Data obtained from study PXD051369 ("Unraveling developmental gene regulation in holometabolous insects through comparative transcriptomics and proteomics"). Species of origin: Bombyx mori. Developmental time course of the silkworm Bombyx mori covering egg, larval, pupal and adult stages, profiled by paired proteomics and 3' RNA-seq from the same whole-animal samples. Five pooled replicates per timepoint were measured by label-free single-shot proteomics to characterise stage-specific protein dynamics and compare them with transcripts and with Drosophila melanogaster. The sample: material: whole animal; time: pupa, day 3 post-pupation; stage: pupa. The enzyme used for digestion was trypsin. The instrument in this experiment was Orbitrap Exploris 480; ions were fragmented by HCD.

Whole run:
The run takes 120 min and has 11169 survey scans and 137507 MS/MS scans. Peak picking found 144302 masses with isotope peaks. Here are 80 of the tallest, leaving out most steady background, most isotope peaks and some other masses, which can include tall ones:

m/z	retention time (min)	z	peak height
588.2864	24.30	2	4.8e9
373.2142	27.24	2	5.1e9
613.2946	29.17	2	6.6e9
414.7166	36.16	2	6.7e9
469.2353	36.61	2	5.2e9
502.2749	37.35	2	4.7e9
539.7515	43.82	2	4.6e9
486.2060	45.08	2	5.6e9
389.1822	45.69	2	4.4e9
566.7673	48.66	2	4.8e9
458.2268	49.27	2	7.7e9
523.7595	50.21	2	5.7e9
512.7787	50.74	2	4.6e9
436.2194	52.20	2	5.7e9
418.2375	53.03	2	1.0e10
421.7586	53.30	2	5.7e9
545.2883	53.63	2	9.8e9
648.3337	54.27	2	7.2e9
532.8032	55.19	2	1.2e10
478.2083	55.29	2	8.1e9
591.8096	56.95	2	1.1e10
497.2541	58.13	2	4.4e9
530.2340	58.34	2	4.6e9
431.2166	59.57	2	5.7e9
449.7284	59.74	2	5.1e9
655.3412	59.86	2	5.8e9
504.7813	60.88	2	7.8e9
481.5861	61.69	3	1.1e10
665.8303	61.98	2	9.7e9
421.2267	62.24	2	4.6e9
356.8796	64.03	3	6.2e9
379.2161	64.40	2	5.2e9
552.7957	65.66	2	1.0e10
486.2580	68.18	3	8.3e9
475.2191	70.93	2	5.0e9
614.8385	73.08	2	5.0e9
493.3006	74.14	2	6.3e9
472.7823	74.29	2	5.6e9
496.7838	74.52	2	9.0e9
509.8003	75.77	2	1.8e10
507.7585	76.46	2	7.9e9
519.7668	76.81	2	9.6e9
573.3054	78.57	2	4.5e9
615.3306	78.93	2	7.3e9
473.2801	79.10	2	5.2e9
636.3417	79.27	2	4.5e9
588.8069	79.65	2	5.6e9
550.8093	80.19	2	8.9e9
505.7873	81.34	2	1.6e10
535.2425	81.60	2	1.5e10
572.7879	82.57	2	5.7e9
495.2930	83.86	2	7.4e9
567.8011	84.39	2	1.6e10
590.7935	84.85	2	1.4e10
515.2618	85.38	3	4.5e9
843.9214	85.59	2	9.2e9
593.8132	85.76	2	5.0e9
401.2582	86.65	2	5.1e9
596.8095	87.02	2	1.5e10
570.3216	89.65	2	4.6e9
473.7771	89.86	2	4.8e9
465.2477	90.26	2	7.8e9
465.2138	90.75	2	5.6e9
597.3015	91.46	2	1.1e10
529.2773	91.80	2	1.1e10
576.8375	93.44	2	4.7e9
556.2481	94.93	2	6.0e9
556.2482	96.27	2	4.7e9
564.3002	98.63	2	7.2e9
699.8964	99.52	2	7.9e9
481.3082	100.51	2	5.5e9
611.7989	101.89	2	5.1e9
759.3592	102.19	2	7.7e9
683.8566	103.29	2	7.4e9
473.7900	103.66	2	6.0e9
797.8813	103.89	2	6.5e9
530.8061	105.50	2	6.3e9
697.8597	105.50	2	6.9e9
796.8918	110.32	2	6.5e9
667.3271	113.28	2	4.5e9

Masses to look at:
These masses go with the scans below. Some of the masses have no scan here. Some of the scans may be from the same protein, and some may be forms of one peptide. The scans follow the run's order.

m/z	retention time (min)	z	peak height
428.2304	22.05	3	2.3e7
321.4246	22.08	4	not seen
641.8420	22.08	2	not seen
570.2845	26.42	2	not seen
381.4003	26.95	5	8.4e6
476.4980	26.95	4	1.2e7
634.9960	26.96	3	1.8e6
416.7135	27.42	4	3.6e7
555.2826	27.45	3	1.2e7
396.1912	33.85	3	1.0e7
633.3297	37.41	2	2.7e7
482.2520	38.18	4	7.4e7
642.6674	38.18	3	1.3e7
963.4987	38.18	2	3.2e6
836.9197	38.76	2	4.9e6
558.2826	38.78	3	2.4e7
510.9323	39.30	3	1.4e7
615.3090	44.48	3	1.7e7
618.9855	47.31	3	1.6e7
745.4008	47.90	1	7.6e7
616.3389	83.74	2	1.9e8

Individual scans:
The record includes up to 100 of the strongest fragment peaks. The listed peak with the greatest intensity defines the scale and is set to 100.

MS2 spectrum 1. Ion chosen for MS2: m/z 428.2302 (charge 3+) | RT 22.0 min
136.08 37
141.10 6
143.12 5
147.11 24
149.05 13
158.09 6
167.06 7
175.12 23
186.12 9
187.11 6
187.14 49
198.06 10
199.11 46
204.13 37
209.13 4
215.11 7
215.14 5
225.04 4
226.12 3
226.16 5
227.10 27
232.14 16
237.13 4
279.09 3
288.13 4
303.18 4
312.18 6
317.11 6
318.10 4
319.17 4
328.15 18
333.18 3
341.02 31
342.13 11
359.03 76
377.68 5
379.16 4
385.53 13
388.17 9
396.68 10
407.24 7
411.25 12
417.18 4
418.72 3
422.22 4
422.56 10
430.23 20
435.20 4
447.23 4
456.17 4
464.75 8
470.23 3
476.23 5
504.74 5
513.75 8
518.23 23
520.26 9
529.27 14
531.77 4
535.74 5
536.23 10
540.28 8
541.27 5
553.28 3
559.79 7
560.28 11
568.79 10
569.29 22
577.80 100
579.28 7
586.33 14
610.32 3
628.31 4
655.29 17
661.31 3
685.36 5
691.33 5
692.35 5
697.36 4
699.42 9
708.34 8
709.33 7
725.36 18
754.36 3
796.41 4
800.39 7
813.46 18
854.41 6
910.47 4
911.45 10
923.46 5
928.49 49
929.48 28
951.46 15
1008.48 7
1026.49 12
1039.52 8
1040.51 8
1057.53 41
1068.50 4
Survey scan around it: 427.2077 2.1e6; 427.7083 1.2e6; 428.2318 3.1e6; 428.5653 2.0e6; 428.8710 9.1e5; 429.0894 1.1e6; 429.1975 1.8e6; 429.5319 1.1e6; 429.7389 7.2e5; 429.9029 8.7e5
Annotated peaks:
| m/z | ion |
|---|---|
| 147.11 | y1 |
| 204.13 | y2 |
| 333.18 | y3 |
| 430.23 | y4 |
| 586.33 | y5 |
| 699.42 | y6 |
| 813.46 | y7 |
| 407.24 | y7++ |
| 928.49 | y8 |
| 464.75 | y8++ |
| 1057.53 | y9 |
| 529.27 | y9++ |
| 577.80 | y10++ |
| 385.53 | y10+++ |
| 226.16 | b2 |
| 470.23 | b4 |
| 540.28 | b9++ |
| 568.79 | b10++ |
| 186.12 | y2-H2O |
| 187.11 | y2-NH3 |
| 910.47 | y8-H2O |
| 1039.52 | y9-H2O |
| 1040.51 | y9-NH3 |
| 520.26 | y9-H2O++ |
| 569.29 | y10-NH3++ |
| 209.13 | b2-NH3 |
| 227.10 | b4-NH3++ |
| 418.72 | b7-NH3++ |
| 531.77 | b9-NH3++ |
| 559.79 | b10-H2O++ |
| 560.28 | b10-NH3++ |
| 422.22 | precursor-H2O+++ |
| 422.56 | precursor-NH3+++ |
| 342.13 | int. PED |
| 456.17 | int. PEDN |
| 725.36 | int. PEDNLR |
Match: KPEDNLRPEGK - 99%

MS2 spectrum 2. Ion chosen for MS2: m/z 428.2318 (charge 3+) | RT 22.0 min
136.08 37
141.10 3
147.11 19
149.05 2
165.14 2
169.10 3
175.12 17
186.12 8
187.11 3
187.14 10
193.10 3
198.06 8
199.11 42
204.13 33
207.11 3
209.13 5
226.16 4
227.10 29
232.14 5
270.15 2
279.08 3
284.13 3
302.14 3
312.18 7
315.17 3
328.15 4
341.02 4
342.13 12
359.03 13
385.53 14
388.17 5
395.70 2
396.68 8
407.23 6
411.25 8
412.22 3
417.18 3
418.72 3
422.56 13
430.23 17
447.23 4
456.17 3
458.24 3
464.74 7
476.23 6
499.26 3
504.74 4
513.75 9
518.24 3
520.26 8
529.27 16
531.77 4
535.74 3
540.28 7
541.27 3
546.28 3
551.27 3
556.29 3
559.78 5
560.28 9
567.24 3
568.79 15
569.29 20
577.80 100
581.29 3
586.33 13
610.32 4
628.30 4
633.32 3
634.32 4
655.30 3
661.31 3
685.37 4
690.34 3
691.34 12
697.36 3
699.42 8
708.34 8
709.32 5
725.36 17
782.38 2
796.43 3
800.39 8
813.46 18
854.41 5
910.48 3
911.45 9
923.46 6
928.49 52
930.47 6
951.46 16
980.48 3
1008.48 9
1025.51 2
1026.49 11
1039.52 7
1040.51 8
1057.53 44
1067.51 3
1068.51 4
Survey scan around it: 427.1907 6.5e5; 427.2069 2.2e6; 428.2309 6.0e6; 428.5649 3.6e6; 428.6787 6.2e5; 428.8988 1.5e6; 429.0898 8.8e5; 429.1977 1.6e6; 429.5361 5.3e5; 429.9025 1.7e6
Same precursor as scan 1 and at about the same time. Shared peaks include that scan's y7, y7++, y8, y8++, y9, y9++, y10++ and y10+++.
Annotated peaks:
| m/z | ion |
|---|---|
| 147.11 | y1 |
| 204.13 | y2 |
| 430.23 | y4 |
| 586.33 | y5 |
| 699.42 | y6 |
| 813.46 | y7 |
| 407.23 | y7++ |
| 928.49 | y8 |
| 464.74 | y8++ |
| 1057.53 | y9 |
| 529.27 | y9++ |
| 577.80 | y10++ |
| 385.53 | y10+++ |
| 226.16 | b2 |
| 697.36 | b6 |
| 540.28 | b9++ |
| 568.79 | b10++ |
| 186.12 | y2-H2O |
| 187.11 | y2-NH3 |
| 315.17 | y3-H2O |
| 412.22 | y4-H2O |
| 796.43 | y7-NH3 |
| 910.48 | y8-H2O |
| 911.45 | y8-NH3 |
| 1039.52 | y9-H2O |
| 1040.51 | y9-NH3 |
| 520.26 | y9-H2O++ |
| 569.29 | y10-NH3++ |
| 209.13 | b2-NH3 |
| 169.10 | b3-H2O++ |
| 227.10 | b4-NH3++ |
| 567.24 | b5-NH3 |
| 284.13 | b5-NH3++ |
| 418.72 | b7-NH3++ |
| 531.77 | b9-NH3++ |
| 559.78 | b10-H2O++ |
| 560.28 | b10-NH3++ |
| 422.56 | precursor-NH3+++ |
| 342.13 | int. PED |
| 456.17 | int. PEDN |
| 499.26 | int. DNLR |
| 725.36 | int. PEDNLR |
Match: KPEDNLRPEGK - 99%

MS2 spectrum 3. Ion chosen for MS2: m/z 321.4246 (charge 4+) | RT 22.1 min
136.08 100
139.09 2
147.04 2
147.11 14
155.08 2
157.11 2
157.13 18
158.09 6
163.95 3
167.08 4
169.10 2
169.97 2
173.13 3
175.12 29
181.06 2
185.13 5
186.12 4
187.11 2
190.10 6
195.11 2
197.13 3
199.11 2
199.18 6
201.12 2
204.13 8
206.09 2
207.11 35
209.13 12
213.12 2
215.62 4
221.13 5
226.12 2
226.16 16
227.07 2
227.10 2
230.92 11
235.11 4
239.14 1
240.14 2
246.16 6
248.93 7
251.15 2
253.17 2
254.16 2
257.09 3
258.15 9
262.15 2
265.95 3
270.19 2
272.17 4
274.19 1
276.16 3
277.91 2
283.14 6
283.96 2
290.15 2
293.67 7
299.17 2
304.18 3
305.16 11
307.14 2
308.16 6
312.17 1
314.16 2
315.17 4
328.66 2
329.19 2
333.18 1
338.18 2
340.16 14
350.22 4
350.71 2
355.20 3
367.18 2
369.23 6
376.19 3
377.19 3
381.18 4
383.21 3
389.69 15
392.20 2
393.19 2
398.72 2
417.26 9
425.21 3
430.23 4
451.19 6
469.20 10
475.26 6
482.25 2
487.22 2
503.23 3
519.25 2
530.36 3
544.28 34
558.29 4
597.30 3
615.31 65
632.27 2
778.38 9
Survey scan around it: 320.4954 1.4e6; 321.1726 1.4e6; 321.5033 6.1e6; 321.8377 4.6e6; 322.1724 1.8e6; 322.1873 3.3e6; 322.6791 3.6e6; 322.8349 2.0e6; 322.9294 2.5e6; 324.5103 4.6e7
The same neutral mass as scan 1, at another charge and at about the same time. Shared peaks include that scan's b2, y1, y2, y3 and y4.
Annotated peaks:
| m/z | ion |
|---|---|
| 147.11 | y1 |
| 204.13 | y2 |
| 333.18 | y3 |
| 430.23 | y4 |
| 215.62 | y4++ |
| 293.67 | y5++ |
| 350.22 | y6++ |
| 226.16 | b2 |
| 355.20 | b3 |
| 186.12 | y2-H2O |
| 187.11 | y2-NH3 |
| 315.17 | y3-H2O |
| 398.72 | y7-NH3++ |
| 209.13 | b2-NH3 |
| 169.10 | b3-H2O++ |
| 227.10 | b4-NH3++ |
Match: KPEDNLRPEGK - 90%

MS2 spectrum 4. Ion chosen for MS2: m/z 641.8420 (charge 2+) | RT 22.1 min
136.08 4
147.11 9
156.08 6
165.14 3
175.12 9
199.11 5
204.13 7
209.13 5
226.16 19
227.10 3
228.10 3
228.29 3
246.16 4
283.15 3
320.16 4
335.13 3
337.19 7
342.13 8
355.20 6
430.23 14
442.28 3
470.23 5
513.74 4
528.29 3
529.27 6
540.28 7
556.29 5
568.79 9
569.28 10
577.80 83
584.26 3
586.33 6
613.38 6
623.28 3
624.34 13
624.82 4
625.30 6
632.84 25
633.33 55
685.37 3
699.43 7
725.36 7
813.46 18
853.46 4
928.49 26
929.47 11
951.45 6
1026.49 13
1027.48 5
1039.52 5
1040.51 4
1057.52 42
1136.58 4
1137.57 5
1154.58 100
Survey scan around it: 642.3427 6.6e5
The same neutral mass as scan 3, in a different charge state and at about the same time. Recurring here: scan 3's b2, b3, y1, y2 and y4.
Annotated peaks:
| m/z | ion |
|---|---|
| 147.11 | y1 |
| 204.13 | y2 |
| 430.23 | y4 |
| 586.33 | y5 |
| 699.43 | y6 |
| 813.46 | y7 |
| 928.49 | y8 |
| 1057.52 | y9 |
| 529.27 | y9++ |
| 1154.58 | y10 |
| 577.80 | y10++ |
| 226.16 | b2 |
| 355.20 | b3 |
| 470.23 | b4 |
| 584.26 | b5 |
| 853.46 | b7 |
| 540.28 | b9++ |
| 1136.58 | b10 |
| 568.79 | b10++ |
| 1039.52 | y9-H2O |
| 1040.51 | y9-NH3 |
| 569.28 | y10-NH3++ |
| 209.13 | b2-NH3 |
| 337.19 | b3-H2O |
| 632.84 | precursor-H2O++ |
| 633.33 | precursor-NH3++ |
| 199.11 | int. PE-CO |
| 227.10 | int. PE |
| 342.13 | int. PED |
| 725.36 | int. PEDNLR |
| 1137.57 | b10 isotope |
Match: KPEDNLRPEGK - 99%

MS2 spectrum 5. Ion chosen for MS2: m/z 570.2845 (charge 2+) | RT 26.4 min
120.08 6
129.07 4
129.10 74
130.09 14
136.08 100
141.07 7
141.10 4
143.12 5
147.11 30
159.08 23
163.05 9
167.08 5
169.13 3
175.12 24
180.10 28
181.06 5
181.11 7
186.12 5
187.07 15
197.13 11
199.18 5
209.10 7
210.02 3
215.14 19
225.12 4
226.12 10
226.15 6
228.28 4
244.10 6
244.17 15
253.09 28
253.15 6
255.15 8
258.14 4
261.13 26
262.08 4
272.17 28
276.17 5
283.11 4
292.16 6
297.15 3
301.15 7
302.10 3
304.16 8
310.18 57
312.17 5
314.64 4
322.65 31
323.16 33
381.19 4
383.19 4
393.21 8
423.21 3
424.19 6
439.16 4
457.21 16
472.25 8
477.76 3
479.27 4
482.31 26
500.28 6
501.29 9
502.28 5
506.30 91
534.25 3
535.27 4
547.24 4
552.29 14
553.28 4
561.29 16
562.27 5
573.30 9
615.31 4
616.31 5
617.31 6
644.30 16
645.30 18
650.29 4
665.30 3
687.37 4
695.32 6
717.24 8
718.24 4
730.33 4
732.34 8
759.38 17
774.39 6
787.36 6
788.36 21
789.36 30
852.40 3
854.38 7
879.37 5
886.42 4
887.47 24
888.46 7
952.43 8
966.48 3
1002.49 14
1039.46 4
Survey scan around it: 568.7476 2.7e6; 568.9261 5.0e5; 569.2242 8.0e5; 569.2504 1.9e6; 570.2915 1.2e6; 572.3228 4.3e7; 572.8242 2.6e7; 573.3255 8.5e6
Annotated peaks:
| m/z | ion |
|---|---|
| 175.12 | y1 |
| 304.16 | y2 |
| 472.25 | y4 |
| 573.30 | y5 |
| 759.38 | y6 |
| 887.47 | y7 |
| 1002.49 | y8 |
| 253.09 | b2 |
| 381.19 | b3 |
| 383.19 | b6++ |
| 650.29 | b5-H2O |
| 561.29 | precursor-H2O++ |
Match: HDKWTPAER - 90%

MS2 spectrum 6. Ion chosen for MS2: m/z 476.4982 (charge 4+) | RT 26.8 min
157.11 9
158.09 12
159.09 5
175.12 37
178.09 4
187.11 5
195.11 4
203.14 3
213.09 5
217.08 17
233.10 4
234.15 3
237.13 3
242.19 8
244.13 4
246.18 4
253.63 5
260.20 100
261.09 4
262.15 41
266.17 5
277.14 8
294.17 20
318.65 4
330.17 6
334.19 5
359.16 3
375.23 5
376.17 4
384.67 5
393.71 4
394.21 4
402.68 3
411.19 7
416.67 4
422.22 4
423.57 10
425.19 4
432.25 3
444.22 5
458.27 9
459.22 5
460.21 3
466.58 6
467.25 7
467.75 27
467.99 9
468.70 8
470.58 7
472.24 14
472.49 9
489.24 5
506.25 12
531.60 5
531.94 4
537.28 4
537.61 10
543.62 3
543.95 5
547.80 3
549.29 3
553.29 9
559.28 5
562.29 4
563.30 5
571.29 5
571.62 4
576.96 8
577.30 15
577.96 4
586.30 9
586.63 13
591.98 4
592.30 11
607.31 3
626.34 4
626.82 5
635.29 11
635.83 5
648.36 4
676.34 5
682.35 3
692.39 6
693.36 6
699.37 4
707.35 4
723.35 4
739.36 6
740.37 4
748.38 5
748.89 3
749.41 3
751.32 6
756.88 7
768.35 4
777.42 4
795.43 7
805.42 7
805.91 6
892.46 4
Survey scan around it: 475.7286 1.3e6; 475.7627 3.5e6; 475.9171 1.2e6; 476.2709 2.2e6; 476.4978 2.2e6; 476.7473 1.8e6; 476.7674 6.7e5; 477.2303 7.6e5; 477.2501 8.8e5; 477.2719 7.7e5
Annotated peaks:
| m/z | ion |
|---|---|
| 423.57 | y10+++ |
| 699.37 | y11++ |
| 466.58 | y11+++ |
| 756.88 | y12++ |
| 805.42 | y13++ |
| 537.28 | y13+++ |
| 294.17 | b2 |
| 506.25 | b4 |
| 253.63 | b4++ |
| 635.29 | b5 |
| 411.19 | b6++ |
| 489.24 | b7++ |
| 543.62 | b13+++ |
| 586.30 | b14+++ |
| 626.34 | y10-NH3++ |
| 748.38 | y12-NH3++ |
| 277.14 | b2-NH3 |
| 187.11 | b3-H2O++ |
| 402.68 | b6-NH3++ |
| 707.35 | b11-NH3++ |
| 805.91 | b13-H2O++ |
| 266.17 | a2 |
| 472.24 | precursor-NH3++++ |
| 159.09 | imm W |
| 472.49 | precursor-NH3++++ isotope |
| 543.95 | b13+++ isotope |
Match: RHPDEWRPAERPTQK - 99%

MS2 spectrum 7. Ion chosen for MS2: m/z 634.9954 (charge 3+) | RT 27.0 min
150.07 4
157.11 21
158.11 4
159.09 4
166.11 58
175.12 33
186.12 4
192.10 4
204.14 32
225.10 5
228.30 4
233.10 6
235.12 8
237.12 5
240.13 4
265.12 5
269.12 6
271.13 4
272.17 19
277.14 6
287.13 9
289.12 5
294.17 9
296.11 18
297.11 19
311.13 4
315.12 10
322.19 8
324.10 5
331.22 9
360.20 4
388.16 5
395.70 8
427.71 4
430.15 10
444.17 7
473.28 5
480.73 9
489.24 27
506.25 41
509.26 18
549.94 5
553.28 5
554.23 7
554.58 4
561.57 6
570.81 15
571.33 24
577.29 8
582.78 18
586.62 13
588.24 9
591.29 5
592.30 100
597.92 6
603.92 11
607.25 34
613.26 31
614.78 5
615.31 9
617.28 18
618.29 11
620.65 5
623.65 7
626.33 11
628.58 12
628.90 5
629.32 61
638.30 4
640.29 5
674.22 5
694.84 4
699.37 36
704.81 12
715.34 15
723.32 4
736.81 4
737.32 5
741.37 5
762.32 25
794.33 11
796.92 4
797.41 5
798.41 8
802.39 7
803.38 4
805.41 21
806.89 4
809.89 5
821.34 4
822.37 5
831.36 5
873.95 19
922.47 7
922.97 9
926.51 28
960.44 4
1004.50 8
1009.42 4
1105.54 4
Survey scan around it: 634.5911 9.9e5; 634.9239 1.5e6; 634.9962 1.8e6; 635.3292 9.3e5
The same neutral mass as scan 6, at another charge and at about the same time. Recurring here: that scan's b2, b4, b7++, y11++ and y13++.
Annotated peaks:
| m/z | ion |
|---|---|
| 473.28 | y4 |
| 926.51 | y8 |
| 699.37 | y11++ |
| 805.41 | y13++ |
| 873.95 | y14++ |
| 294.17 | b2 |
| 506.25 | b4 |
| 489.24 | b7++ |
| 277.14 | b2-NH3 |
| 617.28 | b5-H2O |
| 960.44 | b7-NH3 |
| 480.73 | b7-NH3++ |
| 629.32 | precursor-NH3+++ |
| 159.09 | imm W |
Match: RHPDEWRPAERPTQK - 90%

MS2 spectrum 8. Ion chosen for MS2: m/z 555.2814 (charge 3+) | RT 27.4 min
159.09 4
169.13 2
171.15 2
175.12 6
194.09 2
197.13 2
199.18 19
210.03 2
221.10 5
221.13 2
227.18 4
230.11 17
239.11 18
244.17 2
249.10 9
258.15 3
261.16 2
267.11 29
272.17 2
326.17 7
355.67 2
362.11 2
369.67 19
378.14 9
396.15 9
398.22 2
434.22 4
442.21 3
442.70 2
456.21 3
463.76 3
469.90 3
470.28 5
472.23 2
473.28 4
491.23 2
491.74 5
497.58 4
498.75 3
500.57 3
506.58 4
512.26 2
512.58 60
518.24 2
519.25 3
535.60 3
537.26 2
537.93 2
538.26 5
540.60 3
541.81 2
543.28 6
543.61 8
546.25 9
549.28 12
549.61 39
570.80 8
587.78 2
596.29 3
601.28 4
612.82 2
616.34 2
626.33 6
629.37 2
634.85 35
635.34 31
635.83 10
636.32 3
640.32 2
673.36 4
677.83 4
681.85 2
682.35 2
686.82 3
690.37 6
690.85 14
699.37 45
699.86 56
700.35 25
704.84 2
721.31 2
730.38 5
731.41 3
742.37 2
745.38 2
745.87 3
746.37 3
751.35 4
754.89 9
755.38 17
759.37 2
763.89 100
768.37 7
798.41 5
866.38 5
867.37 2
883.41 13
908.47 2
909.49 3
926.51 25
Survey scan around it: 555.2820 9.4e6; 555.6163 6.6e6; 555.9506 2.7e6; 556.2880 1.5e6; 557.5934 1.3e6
Annotated peaks:
| m/z | ion |
|---|---|
| 244.17 | y2 |
| 473.28 | y4 |
| 629.37 | y5 |
| 926.51 | y8 |
| 463.76 | y8++ |
| 541.81 | y9++ |
| 634.85 | y10++ |
| 699.37 | y11++ |
| 763.89 | y12++ |
| 267.11 | b2 |
| 396.15 | b3 |
| 369.67 | b5++ |
| 518.24 | b8++ |
| 596.29 | b9++ |
| 759.37 | b12++ |
| 909.49 | y8-NH3 |
| 626.33 | y10-NH3++ |
| 690.37 | y11-H2O++ |
| 690.85 | y11-NH3++ |
| 754.89 | y12-H2O++ |
| 755.38 | y12-NH3++ |
| 249.10 | b2-H2O |
| 378.14 | b3-H2O |
| 721.31 | b5-NH3 |
| 587.78 | b9-NH3++ |
| 239.11 | a2 |
| 549.28 | precursor-H2O+++ |
| 549.61 | precursor-NH3+++ |
| 230.11 | int. QT |
| 472.23 | int. EWR |
| 601.28 | int. EEWR |
| 159.09 | imm W |
Match: HEEWRPAERQTPK - 85%

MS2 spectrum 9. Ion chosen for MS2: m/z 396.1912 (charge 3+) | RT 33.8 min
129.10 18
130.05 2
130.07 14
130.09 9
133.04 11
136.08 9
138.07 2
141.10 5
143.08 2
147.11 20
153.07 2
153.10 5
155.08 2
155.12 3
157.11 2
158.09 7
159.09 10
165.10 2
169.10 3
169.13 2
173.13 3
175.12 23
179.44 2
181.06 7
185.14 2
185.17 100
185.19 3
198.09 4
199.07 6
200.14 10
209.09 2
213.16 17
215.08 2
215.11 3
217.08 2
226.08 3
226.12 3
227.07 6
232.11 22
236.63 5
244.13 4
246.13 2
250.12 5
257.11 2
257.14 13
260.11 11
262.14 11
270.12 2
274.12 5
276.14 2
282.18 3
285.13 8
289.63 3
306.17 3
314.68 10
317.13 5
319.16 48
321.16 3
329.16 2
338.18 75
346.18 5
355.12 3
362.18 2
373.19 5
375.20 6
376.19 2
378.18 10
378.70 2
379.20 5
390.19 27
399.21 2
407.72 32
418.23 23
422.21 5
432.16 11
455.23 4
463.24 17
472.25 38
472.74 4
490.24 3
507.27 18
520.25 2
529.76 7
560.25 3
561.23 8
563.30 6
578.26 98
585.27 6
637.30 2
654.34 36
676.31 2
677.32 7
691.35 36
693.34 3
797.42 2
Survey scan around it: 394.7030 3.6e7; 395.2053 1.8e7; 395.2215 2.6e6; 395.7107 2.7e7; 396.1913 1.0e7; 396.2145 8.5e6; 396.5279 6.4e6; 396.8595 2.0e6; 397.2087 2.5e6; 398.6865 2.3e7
Annotated peaks:
| m/z | ion |
|---|---|
| 175.12 | y1 |
| 375.20 | y3 |
| 472.25 | y4 |
| 236.63 | y4++ |
| 314.68 | y5++ |
| 407.72 | y6++ |
| 529.76 | y8++ |
| 157.11 | y1-H2O |
| 158.09 | y1-NH3 |
| 455.23 | y4-NH3 |
| 306.17 | y5-NH3++ |
| 399.21 | y6-NH3++ |
| 463.24 | y7-H2O++ |
| 226.08 | b2-H2O |
| 227.07 | b2-NH3 |
| 355.12 | b3-H2O |
| 390.19 | precursor-H2O+++ |
| 159.09 | imm W |
Match: QDEWRPAER - 99%

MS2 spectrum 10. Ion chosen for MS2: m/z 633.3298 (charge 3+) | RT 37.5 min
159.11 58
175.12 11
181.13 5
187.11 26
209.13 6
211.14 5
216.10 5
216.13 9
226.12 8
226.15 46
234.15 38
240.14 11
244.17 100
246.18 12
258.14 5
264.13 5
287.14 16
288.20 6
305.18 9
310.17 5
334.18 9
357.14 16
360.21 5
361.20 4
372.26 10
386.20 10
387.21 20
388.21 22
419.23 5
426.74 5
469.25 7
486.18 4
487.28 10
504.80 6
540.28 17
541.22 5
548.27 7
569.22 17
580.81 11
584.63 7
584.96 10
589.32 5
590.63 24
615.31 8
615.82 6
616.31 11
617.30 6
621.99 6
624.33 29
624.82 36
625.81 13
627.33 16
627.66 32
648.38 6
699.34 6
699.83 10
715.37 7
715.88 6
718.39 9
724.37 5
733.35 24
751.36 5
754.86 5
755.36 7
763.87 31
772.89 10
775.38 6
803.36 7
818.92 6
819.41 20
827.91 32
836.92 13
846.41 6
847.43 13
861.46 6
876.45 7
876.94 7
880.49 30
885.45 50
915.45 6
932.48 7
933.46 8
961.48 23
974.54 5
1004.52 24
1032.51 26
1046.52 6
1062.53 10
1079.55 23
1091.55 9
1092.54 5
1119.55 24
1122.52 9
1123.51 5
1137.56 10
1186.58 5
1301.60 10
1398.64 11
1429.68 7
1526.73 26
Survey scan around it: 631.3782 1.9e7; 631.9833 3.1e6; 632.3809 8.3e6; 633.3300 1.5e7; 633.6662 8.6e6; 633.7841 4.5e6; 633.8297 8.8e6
Annotated peaks:
| m/z | ion |
|---|---|
| 244.17 | y2 |
| 372.26 | y3 |
| 648.38 | y5 |
| 1046.52 | y9 |
| 715.37 | y12++ |
| 772.89 | y13++ |
| 836.92 | y14++ |
| 885.45 | y15++ |
| 590.63 | y15+++ |
| 226.15 | b2 |
| 469.25 | b4 |
| 426.74 | b7++ |
| 625.81 | b11++ |
| 699.34 | b12++ |
| 1526.73 | b13 |
| 763.87 | b13++ |
| 827.91 | b14++ |
| 876.45 | b15++ |
| 876.94 | y15-NH3++ |
| 209.13 | b2-NH3 |
| 226.12 | b4-H2O++ |
| 617.30 | b11-NH3++ |
| 754.86 | b13-H2O++ |
| 755.36 | b13-NH3++ |
| 818.92 | b14-H2O++ |
| 819.41 | b14-NH3++ |
| 627.33 | precursor-H2O+++ |
| 627.66 | precursor-NH3+++ |
Match: KPQDNLRPEGDFEKPK - 99%
Apparently also in the isolation window: SVFIRDENASK/2 at m/z 633.33, with b2 187.11, y2 234.15, y3 305.18, b3 334.18, y4 419.23, y5 548.27, b6 718.39, b7 847.43, y8 932.48, b8 961.48, b9 1032.51, y9 1079.55, b10 1119.55

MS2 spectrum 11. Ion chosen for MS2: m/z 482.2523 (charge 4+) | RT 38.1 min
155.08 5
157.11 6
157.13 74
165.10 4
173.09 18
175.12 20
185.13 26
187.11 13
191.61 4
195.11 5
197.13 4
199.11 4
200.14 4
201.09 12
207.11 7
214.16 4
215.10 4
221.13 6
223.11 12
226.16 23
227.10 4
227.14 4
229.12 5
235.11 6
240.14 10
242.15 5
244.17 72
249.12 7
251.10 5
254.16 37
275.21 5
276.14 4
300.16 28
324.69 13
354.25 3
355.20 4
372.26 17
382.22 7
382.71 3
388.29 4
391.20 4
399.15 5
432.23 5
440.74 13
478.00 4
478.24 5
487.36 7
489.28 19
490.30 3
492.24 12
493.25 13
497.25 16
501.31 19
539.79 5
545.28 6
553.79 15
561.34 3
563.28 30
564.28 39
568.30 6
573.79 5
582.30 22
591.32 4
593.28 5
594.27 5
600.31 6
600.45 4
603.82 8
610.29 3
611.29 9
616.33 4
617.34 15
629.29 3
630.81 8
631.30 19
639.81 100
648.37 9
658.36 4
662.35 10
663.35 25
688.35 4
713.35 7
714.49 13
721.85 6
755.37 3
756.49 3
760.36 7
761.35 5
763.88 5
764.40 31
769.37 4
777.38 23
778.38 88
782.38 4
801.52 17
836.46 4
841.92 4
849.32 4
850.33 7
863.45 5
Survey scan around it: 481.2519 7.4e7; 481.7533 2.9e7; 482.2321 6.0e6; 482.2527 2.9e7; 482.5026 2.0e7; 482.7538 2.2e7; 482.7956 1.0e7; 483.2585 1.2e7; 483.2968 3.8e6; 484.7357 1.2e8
Annotated peaks:
| m/z | ion |
|---|---|
| 244.17 | y2 |
| 372.26 | y3 |
| 501.31 | y4 |
| 648.37 | y5 |
| 324.69 | y5++ |
| 658.36 | y11++ |
| 254.16 | b2 |
| 382.22 | b3 |
| 191.61 | b3++ |
| 497.25 | b4 |
| 249.12 | b4++ |
| 611.29 | b5 |
| 440.74 | b7++ |
| 553.79 | b9++ |
| 582.30 | b10++ |
| 639.81 | b11++ |
| 713.35 | b12++ |
| 841.92 | b14++ |
| 226.16 | y2-H2O |
| 227.14 | y2-NH3 |
| 242.15 | y4-H2O++ |
| 593.28 | b5-H2O |
| 594.27 | b5-NH3 |
| 863.45 | b7-NH3 |
| 432.23 | b7-NH3++ |
| 545.28 | b9-NH3++ |
| 573.79 | b10-NH3++ |
| 630.81 | b11-H2O++ |
| 631.30 | b11-NH3++ |
| 478.00 | precursor-NH3++++ |
| 355.20 | int. EKP |
| 399.15 | int. PEGD |
Match: RPQDNLRPEGDFEKPK - 99%
Apparently also in the isolation window: ALDVATSER/2 at m/z 481.25, with y1 175.12, b2 185.13, b3 300.16, y3 391.20, y4 492.24, y5 563.28, y6 662.35, y7 777.38

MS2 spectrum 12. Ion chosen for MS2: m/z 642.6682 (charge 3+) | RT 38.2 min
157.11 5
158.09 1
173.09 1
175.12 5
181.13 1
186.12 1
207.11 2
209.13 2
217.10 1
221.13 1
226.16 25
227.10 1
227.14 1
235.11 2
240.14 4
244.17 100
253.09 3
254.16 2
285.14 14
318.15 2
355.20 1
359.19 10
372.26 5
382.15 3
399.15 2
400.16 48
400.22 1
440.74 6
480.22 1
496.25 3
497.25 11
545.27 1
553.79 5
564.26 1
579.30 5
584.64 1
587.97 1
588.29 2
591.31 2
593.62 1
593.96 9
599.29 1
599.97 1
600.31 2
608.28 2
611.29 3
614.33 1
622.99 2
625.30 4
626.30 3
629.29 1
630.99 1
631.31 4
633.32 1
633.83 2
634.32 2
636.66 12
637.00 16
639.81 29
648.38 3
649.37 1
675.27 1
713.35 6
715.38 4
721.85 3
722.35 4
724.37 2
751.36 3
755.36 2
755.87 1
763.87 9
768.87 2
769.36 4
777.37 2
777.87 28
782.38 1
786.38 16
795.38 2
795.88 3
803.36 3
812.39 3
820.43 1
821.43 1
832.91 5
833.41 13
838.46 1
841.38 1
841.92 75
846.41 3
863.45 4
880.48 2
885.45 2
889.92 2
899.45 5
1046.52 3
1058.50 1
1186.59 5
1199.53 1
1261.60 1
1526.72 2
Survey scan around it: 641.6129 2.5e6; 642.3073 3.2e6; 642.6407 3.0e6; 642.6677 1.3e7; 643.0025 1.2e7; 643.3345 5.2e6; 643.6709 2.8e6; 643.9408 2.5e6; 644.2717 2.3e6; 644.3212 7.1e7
The same neutral mass as scan 11, at another charge and at about the same time. Recurring here: scan 11's b7++, b9++, b11++, b12++, b14++, y2, y3 and y5.
Annotated peaks:
| m/z | ion |
|---|---|
| 244.17 | y2 |
| 372.26 | y3 |
| 648.38 | y5 |
| 1046.52 | y9 |
| 715.38 | y12++ |
| 885.45 | y15++ |
| 254.16 | b2 |
| 497.25 | b4 |
| 611.29 | b5 |
| 724.37 | b6 |
| 880.48 | b7 |
| 440.74 | b7++ |
| 553.79 | b9++ |
| 639.81 | b11++ |
| 713.35 | b12++ |
| 777.87 | b13++ |
| 841.92 | b14++ |
| 226.16 | y2-H2O |
| 227.14 | y2-NH3 |
| 480.22 | b4-NH3 |
| 863.45 | b7-NH3 |
| 545.27 | b9-NH3++ |
| 1261.60 | b11-NH3 |
| 631.31 | b11-NH3++ |
| 768.87 | b13-H2O++ |
| 769.36 | b13-NH3++ |
| 832.91 | b14-H2O++ |
| 833.41 | b14-NH3++ |
| 636.66 | precursor-H2O+++ |
| 637.00 | precursor-NH3+++ |
| 227.10 | int. PE |
| 355.20 | int. EKP |
| 399.15 | int. PEGD |
| 675.27 | int. PEGDFE |
Match: RPQDNLRPEGDFEKPK - 99%

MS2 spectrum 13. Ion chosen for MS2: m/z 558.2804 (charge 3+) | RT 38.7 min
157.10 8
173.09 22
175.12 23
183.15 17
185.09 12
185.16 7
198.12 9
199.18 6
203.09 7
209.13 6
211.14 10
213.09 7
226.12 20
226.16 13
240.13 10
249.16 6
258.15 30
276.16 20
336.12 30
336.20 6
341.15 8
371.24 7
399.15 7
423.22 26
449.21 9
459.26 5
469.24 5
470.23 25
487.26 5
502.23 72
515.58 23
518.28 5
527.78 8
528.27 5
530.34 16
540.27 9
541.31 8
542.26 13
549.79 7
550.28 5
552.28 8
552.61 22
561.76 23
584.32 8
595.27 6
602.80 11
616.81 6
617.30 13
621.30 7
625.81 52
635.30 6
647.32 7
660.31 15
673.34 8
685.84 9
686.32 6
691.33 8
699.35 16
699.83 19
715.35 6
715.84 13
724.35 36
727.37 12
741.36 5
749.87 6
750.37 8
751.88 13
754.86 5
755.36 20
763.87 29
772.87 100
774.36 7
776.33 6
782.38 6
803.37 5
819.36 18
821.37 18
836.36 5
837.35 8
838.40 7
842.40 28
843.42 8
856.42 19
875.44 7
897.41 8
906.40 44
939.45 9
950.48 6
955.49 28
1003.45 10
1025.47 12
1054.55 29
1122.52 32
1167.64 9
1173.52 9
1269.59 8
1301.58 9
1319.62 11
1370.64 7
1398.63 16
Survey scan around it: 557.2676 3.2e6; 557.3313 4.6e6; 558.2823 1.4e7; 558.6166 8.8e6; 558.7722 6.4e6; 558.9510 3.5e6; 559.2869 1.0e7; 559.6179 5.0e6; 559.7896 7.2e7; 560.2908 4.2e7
Against scan 10, this peptide measures about 225.15 Da lighter. Recurring here: that scan's b2, b4, b11++, b12++ and b13++. Shifted by that mass, divided by the ion's charge: scan 10's y5 to 423.22 (y3 here), y9 to 821.37 (y7 here), y12++ to 602.80 (y10++ here), y13++ to 660.31 (y11++ here), y14++ to 724.35 (y12++ here).
Annotated peaks:
| m/z | ion |
|---|---|
| 276.16 | y2 |
| 423.22 | y3 |
| 595.27 | y5 |
| 821.37 | y7 |
| 602.80 | y10++ |
| 1319.62 | y11 |
| 660.31 | y11++ |
| 724.35 | y12++ |
| 772.87 | y13++ |
| 515.58 | y13+++ |
| 226.16 | b2 |
| 469.24 | b4 |
| 625.81 | b11++ |
| 699.35 | b12++ |
| 763.87 | b13++ |
| 258.15 | y2-H2O |
| 803.37 | y7-H2O |
| 715.35 | y12-H2O++ |
| 715.84 | y12-NH3++ |
| 209.13 | b2-NH3 |
| 226.12 | b4-H2O++ |
| 616.81 | b11-H2O++ |
| 617.30 | b11-NH3++ |
| 754.86 | b13-H2O++ |
| 755.36 | b13-NH3++ |
| 552.28 | precursor-H2O+++ |
| 552.61 | precursor-NH3+++ |
| 341.15 | int. PQD |
| 399.15 | int. PEGD |
Match: KPQDNLRPEGDFEK - 99%
Apparently also in the isolation window: LPSGDEM(ox)PVR/2 at m/z 558.77, with y1 175.12, b2 211.14, y3 371.24, y4 518.28, y5 647.32, y7 819.36, y8 906.40, y9 1003.45

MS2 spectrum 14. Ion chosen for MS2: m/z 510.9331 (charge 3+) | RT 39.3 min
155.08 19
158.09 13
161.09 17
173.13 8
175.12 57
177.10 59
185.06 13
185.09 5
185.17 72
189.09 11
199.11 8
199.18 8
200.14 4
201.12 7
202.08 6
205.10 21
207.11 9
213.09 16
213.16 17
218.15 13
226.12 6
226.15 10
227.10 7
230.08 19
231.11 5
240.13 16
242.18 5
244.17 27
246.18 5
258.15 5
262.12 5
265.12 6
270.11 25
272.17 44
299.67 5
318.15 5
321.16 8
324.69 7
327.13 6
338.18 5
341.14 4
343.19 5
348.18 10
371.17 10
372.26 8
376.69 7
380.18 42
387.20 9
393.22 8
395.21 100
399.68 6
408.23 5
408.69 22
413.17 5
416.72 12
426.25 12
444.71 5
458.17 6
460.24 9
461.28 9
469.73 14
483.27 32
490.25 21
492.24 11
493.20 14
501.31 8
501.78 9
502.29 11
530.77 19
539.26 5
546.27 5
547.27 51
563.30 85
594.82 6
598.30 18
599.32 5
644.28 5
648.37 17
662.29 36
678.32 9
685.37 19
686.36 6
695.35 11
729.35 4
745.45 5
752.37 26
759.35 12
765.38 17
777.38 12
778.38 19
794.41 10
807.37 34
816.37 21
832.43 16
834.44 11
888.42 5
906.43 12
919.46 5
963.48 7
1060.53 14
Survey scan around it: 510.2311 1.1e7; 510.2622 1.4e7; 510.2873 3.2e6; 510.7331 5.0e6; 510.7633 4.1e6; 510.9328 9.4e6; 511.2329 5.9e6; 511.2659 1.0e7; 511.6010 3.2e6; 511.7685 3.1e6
Annotated peaks:
| m/z | ion |
|---|---|
| 244.17 | y2 |
| 372.26 | y3 |
| 648.37 | y5 |
| 324.69 | y5++ |
| 834.44 | y7 |
| 963.48 | y8 |
| 1060.53 | y9 |
| 530.77 | y9++ |
| 594.82 | y10++ |
| 230.08 | b2 |
| 226.15 | y2-H2O |
| 202.08 | a2 |
Match: DNLKPEGEFEKPK - 90%
Apparently also in the isolation window: LVEDPQYR/2 at m/z 510.26, with y1 175.12, b2 213.16, y2 338.18, y4 563.30, y5 678.32, y6 807.37, y7 906.43

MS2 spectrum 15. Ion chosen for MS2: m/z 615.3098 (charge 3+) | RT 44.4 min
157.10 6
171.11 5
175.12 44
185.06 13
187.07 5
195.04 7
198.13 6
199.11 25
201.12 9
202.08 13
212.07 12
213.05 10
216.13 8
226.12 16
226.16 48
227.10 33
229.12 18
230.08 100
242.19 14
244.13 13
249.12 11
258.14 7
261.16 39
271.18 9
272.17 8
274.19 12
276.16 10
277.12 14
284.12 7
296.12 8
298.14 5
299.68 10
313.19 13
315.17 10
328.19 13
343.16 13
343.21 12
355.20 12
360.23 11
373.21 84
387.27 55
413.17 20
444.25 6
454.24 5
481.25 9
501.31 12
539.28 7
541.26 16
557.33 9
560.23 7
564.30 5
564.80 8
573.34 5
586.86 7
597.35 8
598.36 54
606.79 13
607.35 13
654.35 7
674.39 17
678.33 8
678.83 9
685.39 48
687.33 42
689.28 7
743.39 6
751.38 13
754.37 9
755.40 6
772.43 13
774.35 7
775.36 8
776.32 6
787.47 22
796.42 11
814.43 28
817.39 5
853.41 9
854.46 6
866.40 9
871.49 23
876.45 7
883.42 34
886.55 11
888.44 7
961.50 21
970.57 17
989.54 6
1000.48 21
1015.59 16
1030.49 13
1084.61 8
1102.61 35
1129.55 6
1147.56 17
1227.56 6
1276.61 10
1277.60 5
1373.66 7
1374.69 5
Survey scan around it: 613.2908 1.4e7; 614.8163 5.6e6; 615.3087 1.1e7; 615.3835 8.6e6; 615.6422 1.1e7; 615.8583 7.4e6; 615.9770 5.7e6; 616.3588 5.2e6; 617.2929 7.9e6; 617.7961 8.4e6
Annotated peaks:
| m/z | ion |
|---|---|
| 276.16 | y2 |
| 373.21 | y3 |
| 501.31 | y4 |
| 598.36 | y5 |
| 299.68 | y5++ |
| 685.39 | y6 |
| 814.43 | y7 |
| 961.50 | y8 |
| 481.25 | y8++ |
| 1147.56 | y10 |
| 1276.61 | y11 |
| 1373.66 | y12 |
| 687.33 | y12++ |
| 751.38 | y13++ |
| 230.08 | b2 |
| 343.16 | b3 |
| 754.37 | b7 |
| 883.42 | b8 |
| 1030.49 | b9 |
| 258.14 | y2-H2O |
| 355.20 | y3-H2O |
| 796.42 | y7-H2O |
| 1129.55 | y10-H2O |
| 678.33 | y12-H2O++ |
| 212.07 | b2-H2O |
| 213.05 | b2-NH3 |
| 866.40 | b8-NH3 |
| 202.08 | a2 |
| 315.17 | a3 |
| 187.07 | int. EG |
| 199.11 | int. PE-CO |
| 226.16 | int. KP |
| 227.10 | int. PE |
| 242.19 | int. LK |
| 249.12 | int. EF-CO |
| 277.12 | int. EF |
| 284.12 | int. PEG |
| 313.19 | int. SPK |
| 413.17 | int. PEGE |
| 560.23 | int. PEGEF |
| 689.28 | int. PEGEFE |
| 678.83 | y12-H2O++ isotope |
Match: DNLKPEGEFESPKPEK - 99%
Apparently also in the isolation window: KSEVITNVVNK/2 at m/z 615.86, with b2 216.13, y2 261.16, y3 360.23, b5 557.33, y6 674.39, y7 787.47, b8 871.49, b9 970.57, y9 1015.59, b10 1084.61, y10 1102.61

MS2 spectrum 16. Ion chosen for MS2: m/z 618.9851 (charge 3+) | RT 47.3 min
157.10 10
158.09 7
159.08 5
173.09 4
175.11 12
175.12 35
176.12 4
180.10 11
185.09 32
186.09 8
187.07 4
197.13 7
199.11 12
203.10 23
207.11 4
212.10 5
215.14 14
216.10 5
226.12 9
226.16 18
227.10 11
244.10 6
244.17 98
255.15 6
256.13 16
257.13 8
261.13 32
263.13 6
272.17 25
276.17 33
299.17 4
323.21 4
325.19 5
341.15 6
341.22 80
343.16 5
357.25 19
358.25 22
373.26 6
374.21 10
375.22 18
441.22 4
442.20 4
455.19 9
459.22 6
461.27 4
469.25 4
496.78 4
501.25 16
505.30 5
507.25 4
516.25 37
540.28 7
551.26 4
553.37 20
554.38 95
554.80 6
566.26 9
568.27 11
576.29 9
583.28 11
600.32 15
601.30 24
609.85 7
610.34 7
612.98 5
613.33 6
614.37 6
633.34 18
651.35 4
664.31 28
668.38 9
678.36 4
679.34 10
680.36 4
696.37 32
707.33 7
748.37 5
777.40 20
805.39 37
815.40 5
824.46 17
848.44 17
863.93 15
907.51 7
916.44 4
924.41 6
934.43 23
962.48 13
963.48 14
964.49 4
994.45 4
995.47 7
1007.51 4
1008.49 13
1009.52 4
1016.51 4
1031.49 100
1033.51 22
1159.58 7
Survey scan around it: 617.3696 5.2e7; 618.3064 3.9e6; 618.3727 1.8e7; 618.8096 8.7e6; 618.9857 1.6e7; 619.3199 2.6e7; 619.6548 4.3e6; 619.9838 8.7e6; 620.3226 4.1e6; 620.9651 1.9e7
Annotated peaks:
| m/z | ion |
|---|---|
| 373.26 | y3 |
| 633.34 | y5 |
| 748.37 | y6 |
| 805.39 | y7 |
| 934.43 | y8 |
| 1031.49 | y9 |
| 516.25 | y9++ |
| 1159.58 | y10 |
| 815.40 | y14++ |
| 863.93 | y15++ |
| 576.29 | y15+++ |
| 226.16 | b2 |
| 469.25 | b4 |
| 583.28 | b5 |
| 696.37 | b6 |
| 824.46 | b7 |
| 461.27 | b8++ |
| 158.09 | y1-NH3 |
| 507.25 | y9-H2O++ |
| 226.12 | b4-H2O++ |
| 566.26 | b5-NH3 |
| 678.36 | b6-H2O |
| 679.34 | b6-NH3 |
| 668.38 | a6 |
| 612.98 | precursor-H2O+++ |
| 343.16 | int. DNL |
| 455.19 | int. PQDN |
| 568.27 | int. PQDNL |
Match: KPQDNLKPEGDMEVVR - 99%
Apparently also in the isolation window: TTANAIYC(cam)PPK/2 at m/z 618.31, with b2 203.10, y2 244.17, y3 341.22, b5 459.22, y4 501.25, y5 664.31, y6 777.40, y7 848.44, y8 962.48, y9 1033.51

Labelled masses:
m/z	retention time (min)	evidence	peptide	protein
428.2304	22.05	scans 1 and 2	KPEDNLRPEGK	Titin (A0A8R2R2V0)
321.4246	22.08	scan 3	KPEDNLRPEGK	Titin (A0A8R2R2V0)
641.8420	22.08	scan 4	KPEDNLRPEGK	Titin (A0A8R2R2V0)
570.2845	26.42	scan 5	HDKWTPAER	Titin (A0A8R2R2V0)
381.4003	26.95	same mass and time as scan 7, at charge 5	RHPDEWRPAERPTQK	Titin (A0A8R2R2V0)
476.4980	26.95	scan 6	RHPDEWRPAERPTQK	Titin (A0A8R2R2V0)
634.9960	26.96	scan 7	RHPDEWRPAERPTQK	Titin (A0A8R2R2V0)
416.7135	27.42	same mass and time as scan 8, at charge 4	HEEWRPAERQTPK	-
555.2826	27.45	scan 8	HEEWRPAERQTPK	-
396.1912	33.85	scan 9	QDEWRPAER	Titin (A0A8R2R2V0)
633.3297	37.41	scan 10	KPQDNLRPEGDFEKPK	Titin (A0A8R2R2V0)
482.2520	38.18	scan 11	RPQDNLRPEGDFEKPK	Titin (A0A8R2R2V0)
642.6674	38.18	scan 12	RPQDNLRPEGDFEKPK	Titin (A0A8R2R2V0)
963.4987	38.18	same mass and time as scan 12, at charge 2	RPQDNLRPEGDFEKPK	Titin (A0A8R2R2V0)
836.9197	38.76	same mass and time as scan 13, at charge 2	KPQDNLRPEGDFEK	Titin (A0A8R2R2V0)
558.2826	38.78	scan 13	KPQDNLRPEGDFEK	Titin (A0A8R2R2V0)
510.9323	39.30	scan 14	DNLKPEGEFEKPK	Titin (A0A8R2R2V0)
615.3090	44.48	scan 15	DNLKPEGEFESPKPEK	Titin (A0A8R2R2V0)
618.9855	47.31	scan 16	KPQDNLKPEGDMEVVR	Titin (A0A8R2R2V0)
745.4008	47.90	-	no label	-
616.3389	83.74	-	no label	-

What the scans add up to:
- Scans 1, 2, 3, 4, 5, 6, 7, 9, 10, 11, 12, 13, 14, 15 and 16: 10 peptides of Titin (A0A8R2R2V0). These scans cover residues 2377-2392, 2432-2460, 2606-2621, 2809-2824, 2841-2862, 2867-2877, 2883-2891 and 2896-2911 of its 4171 residues.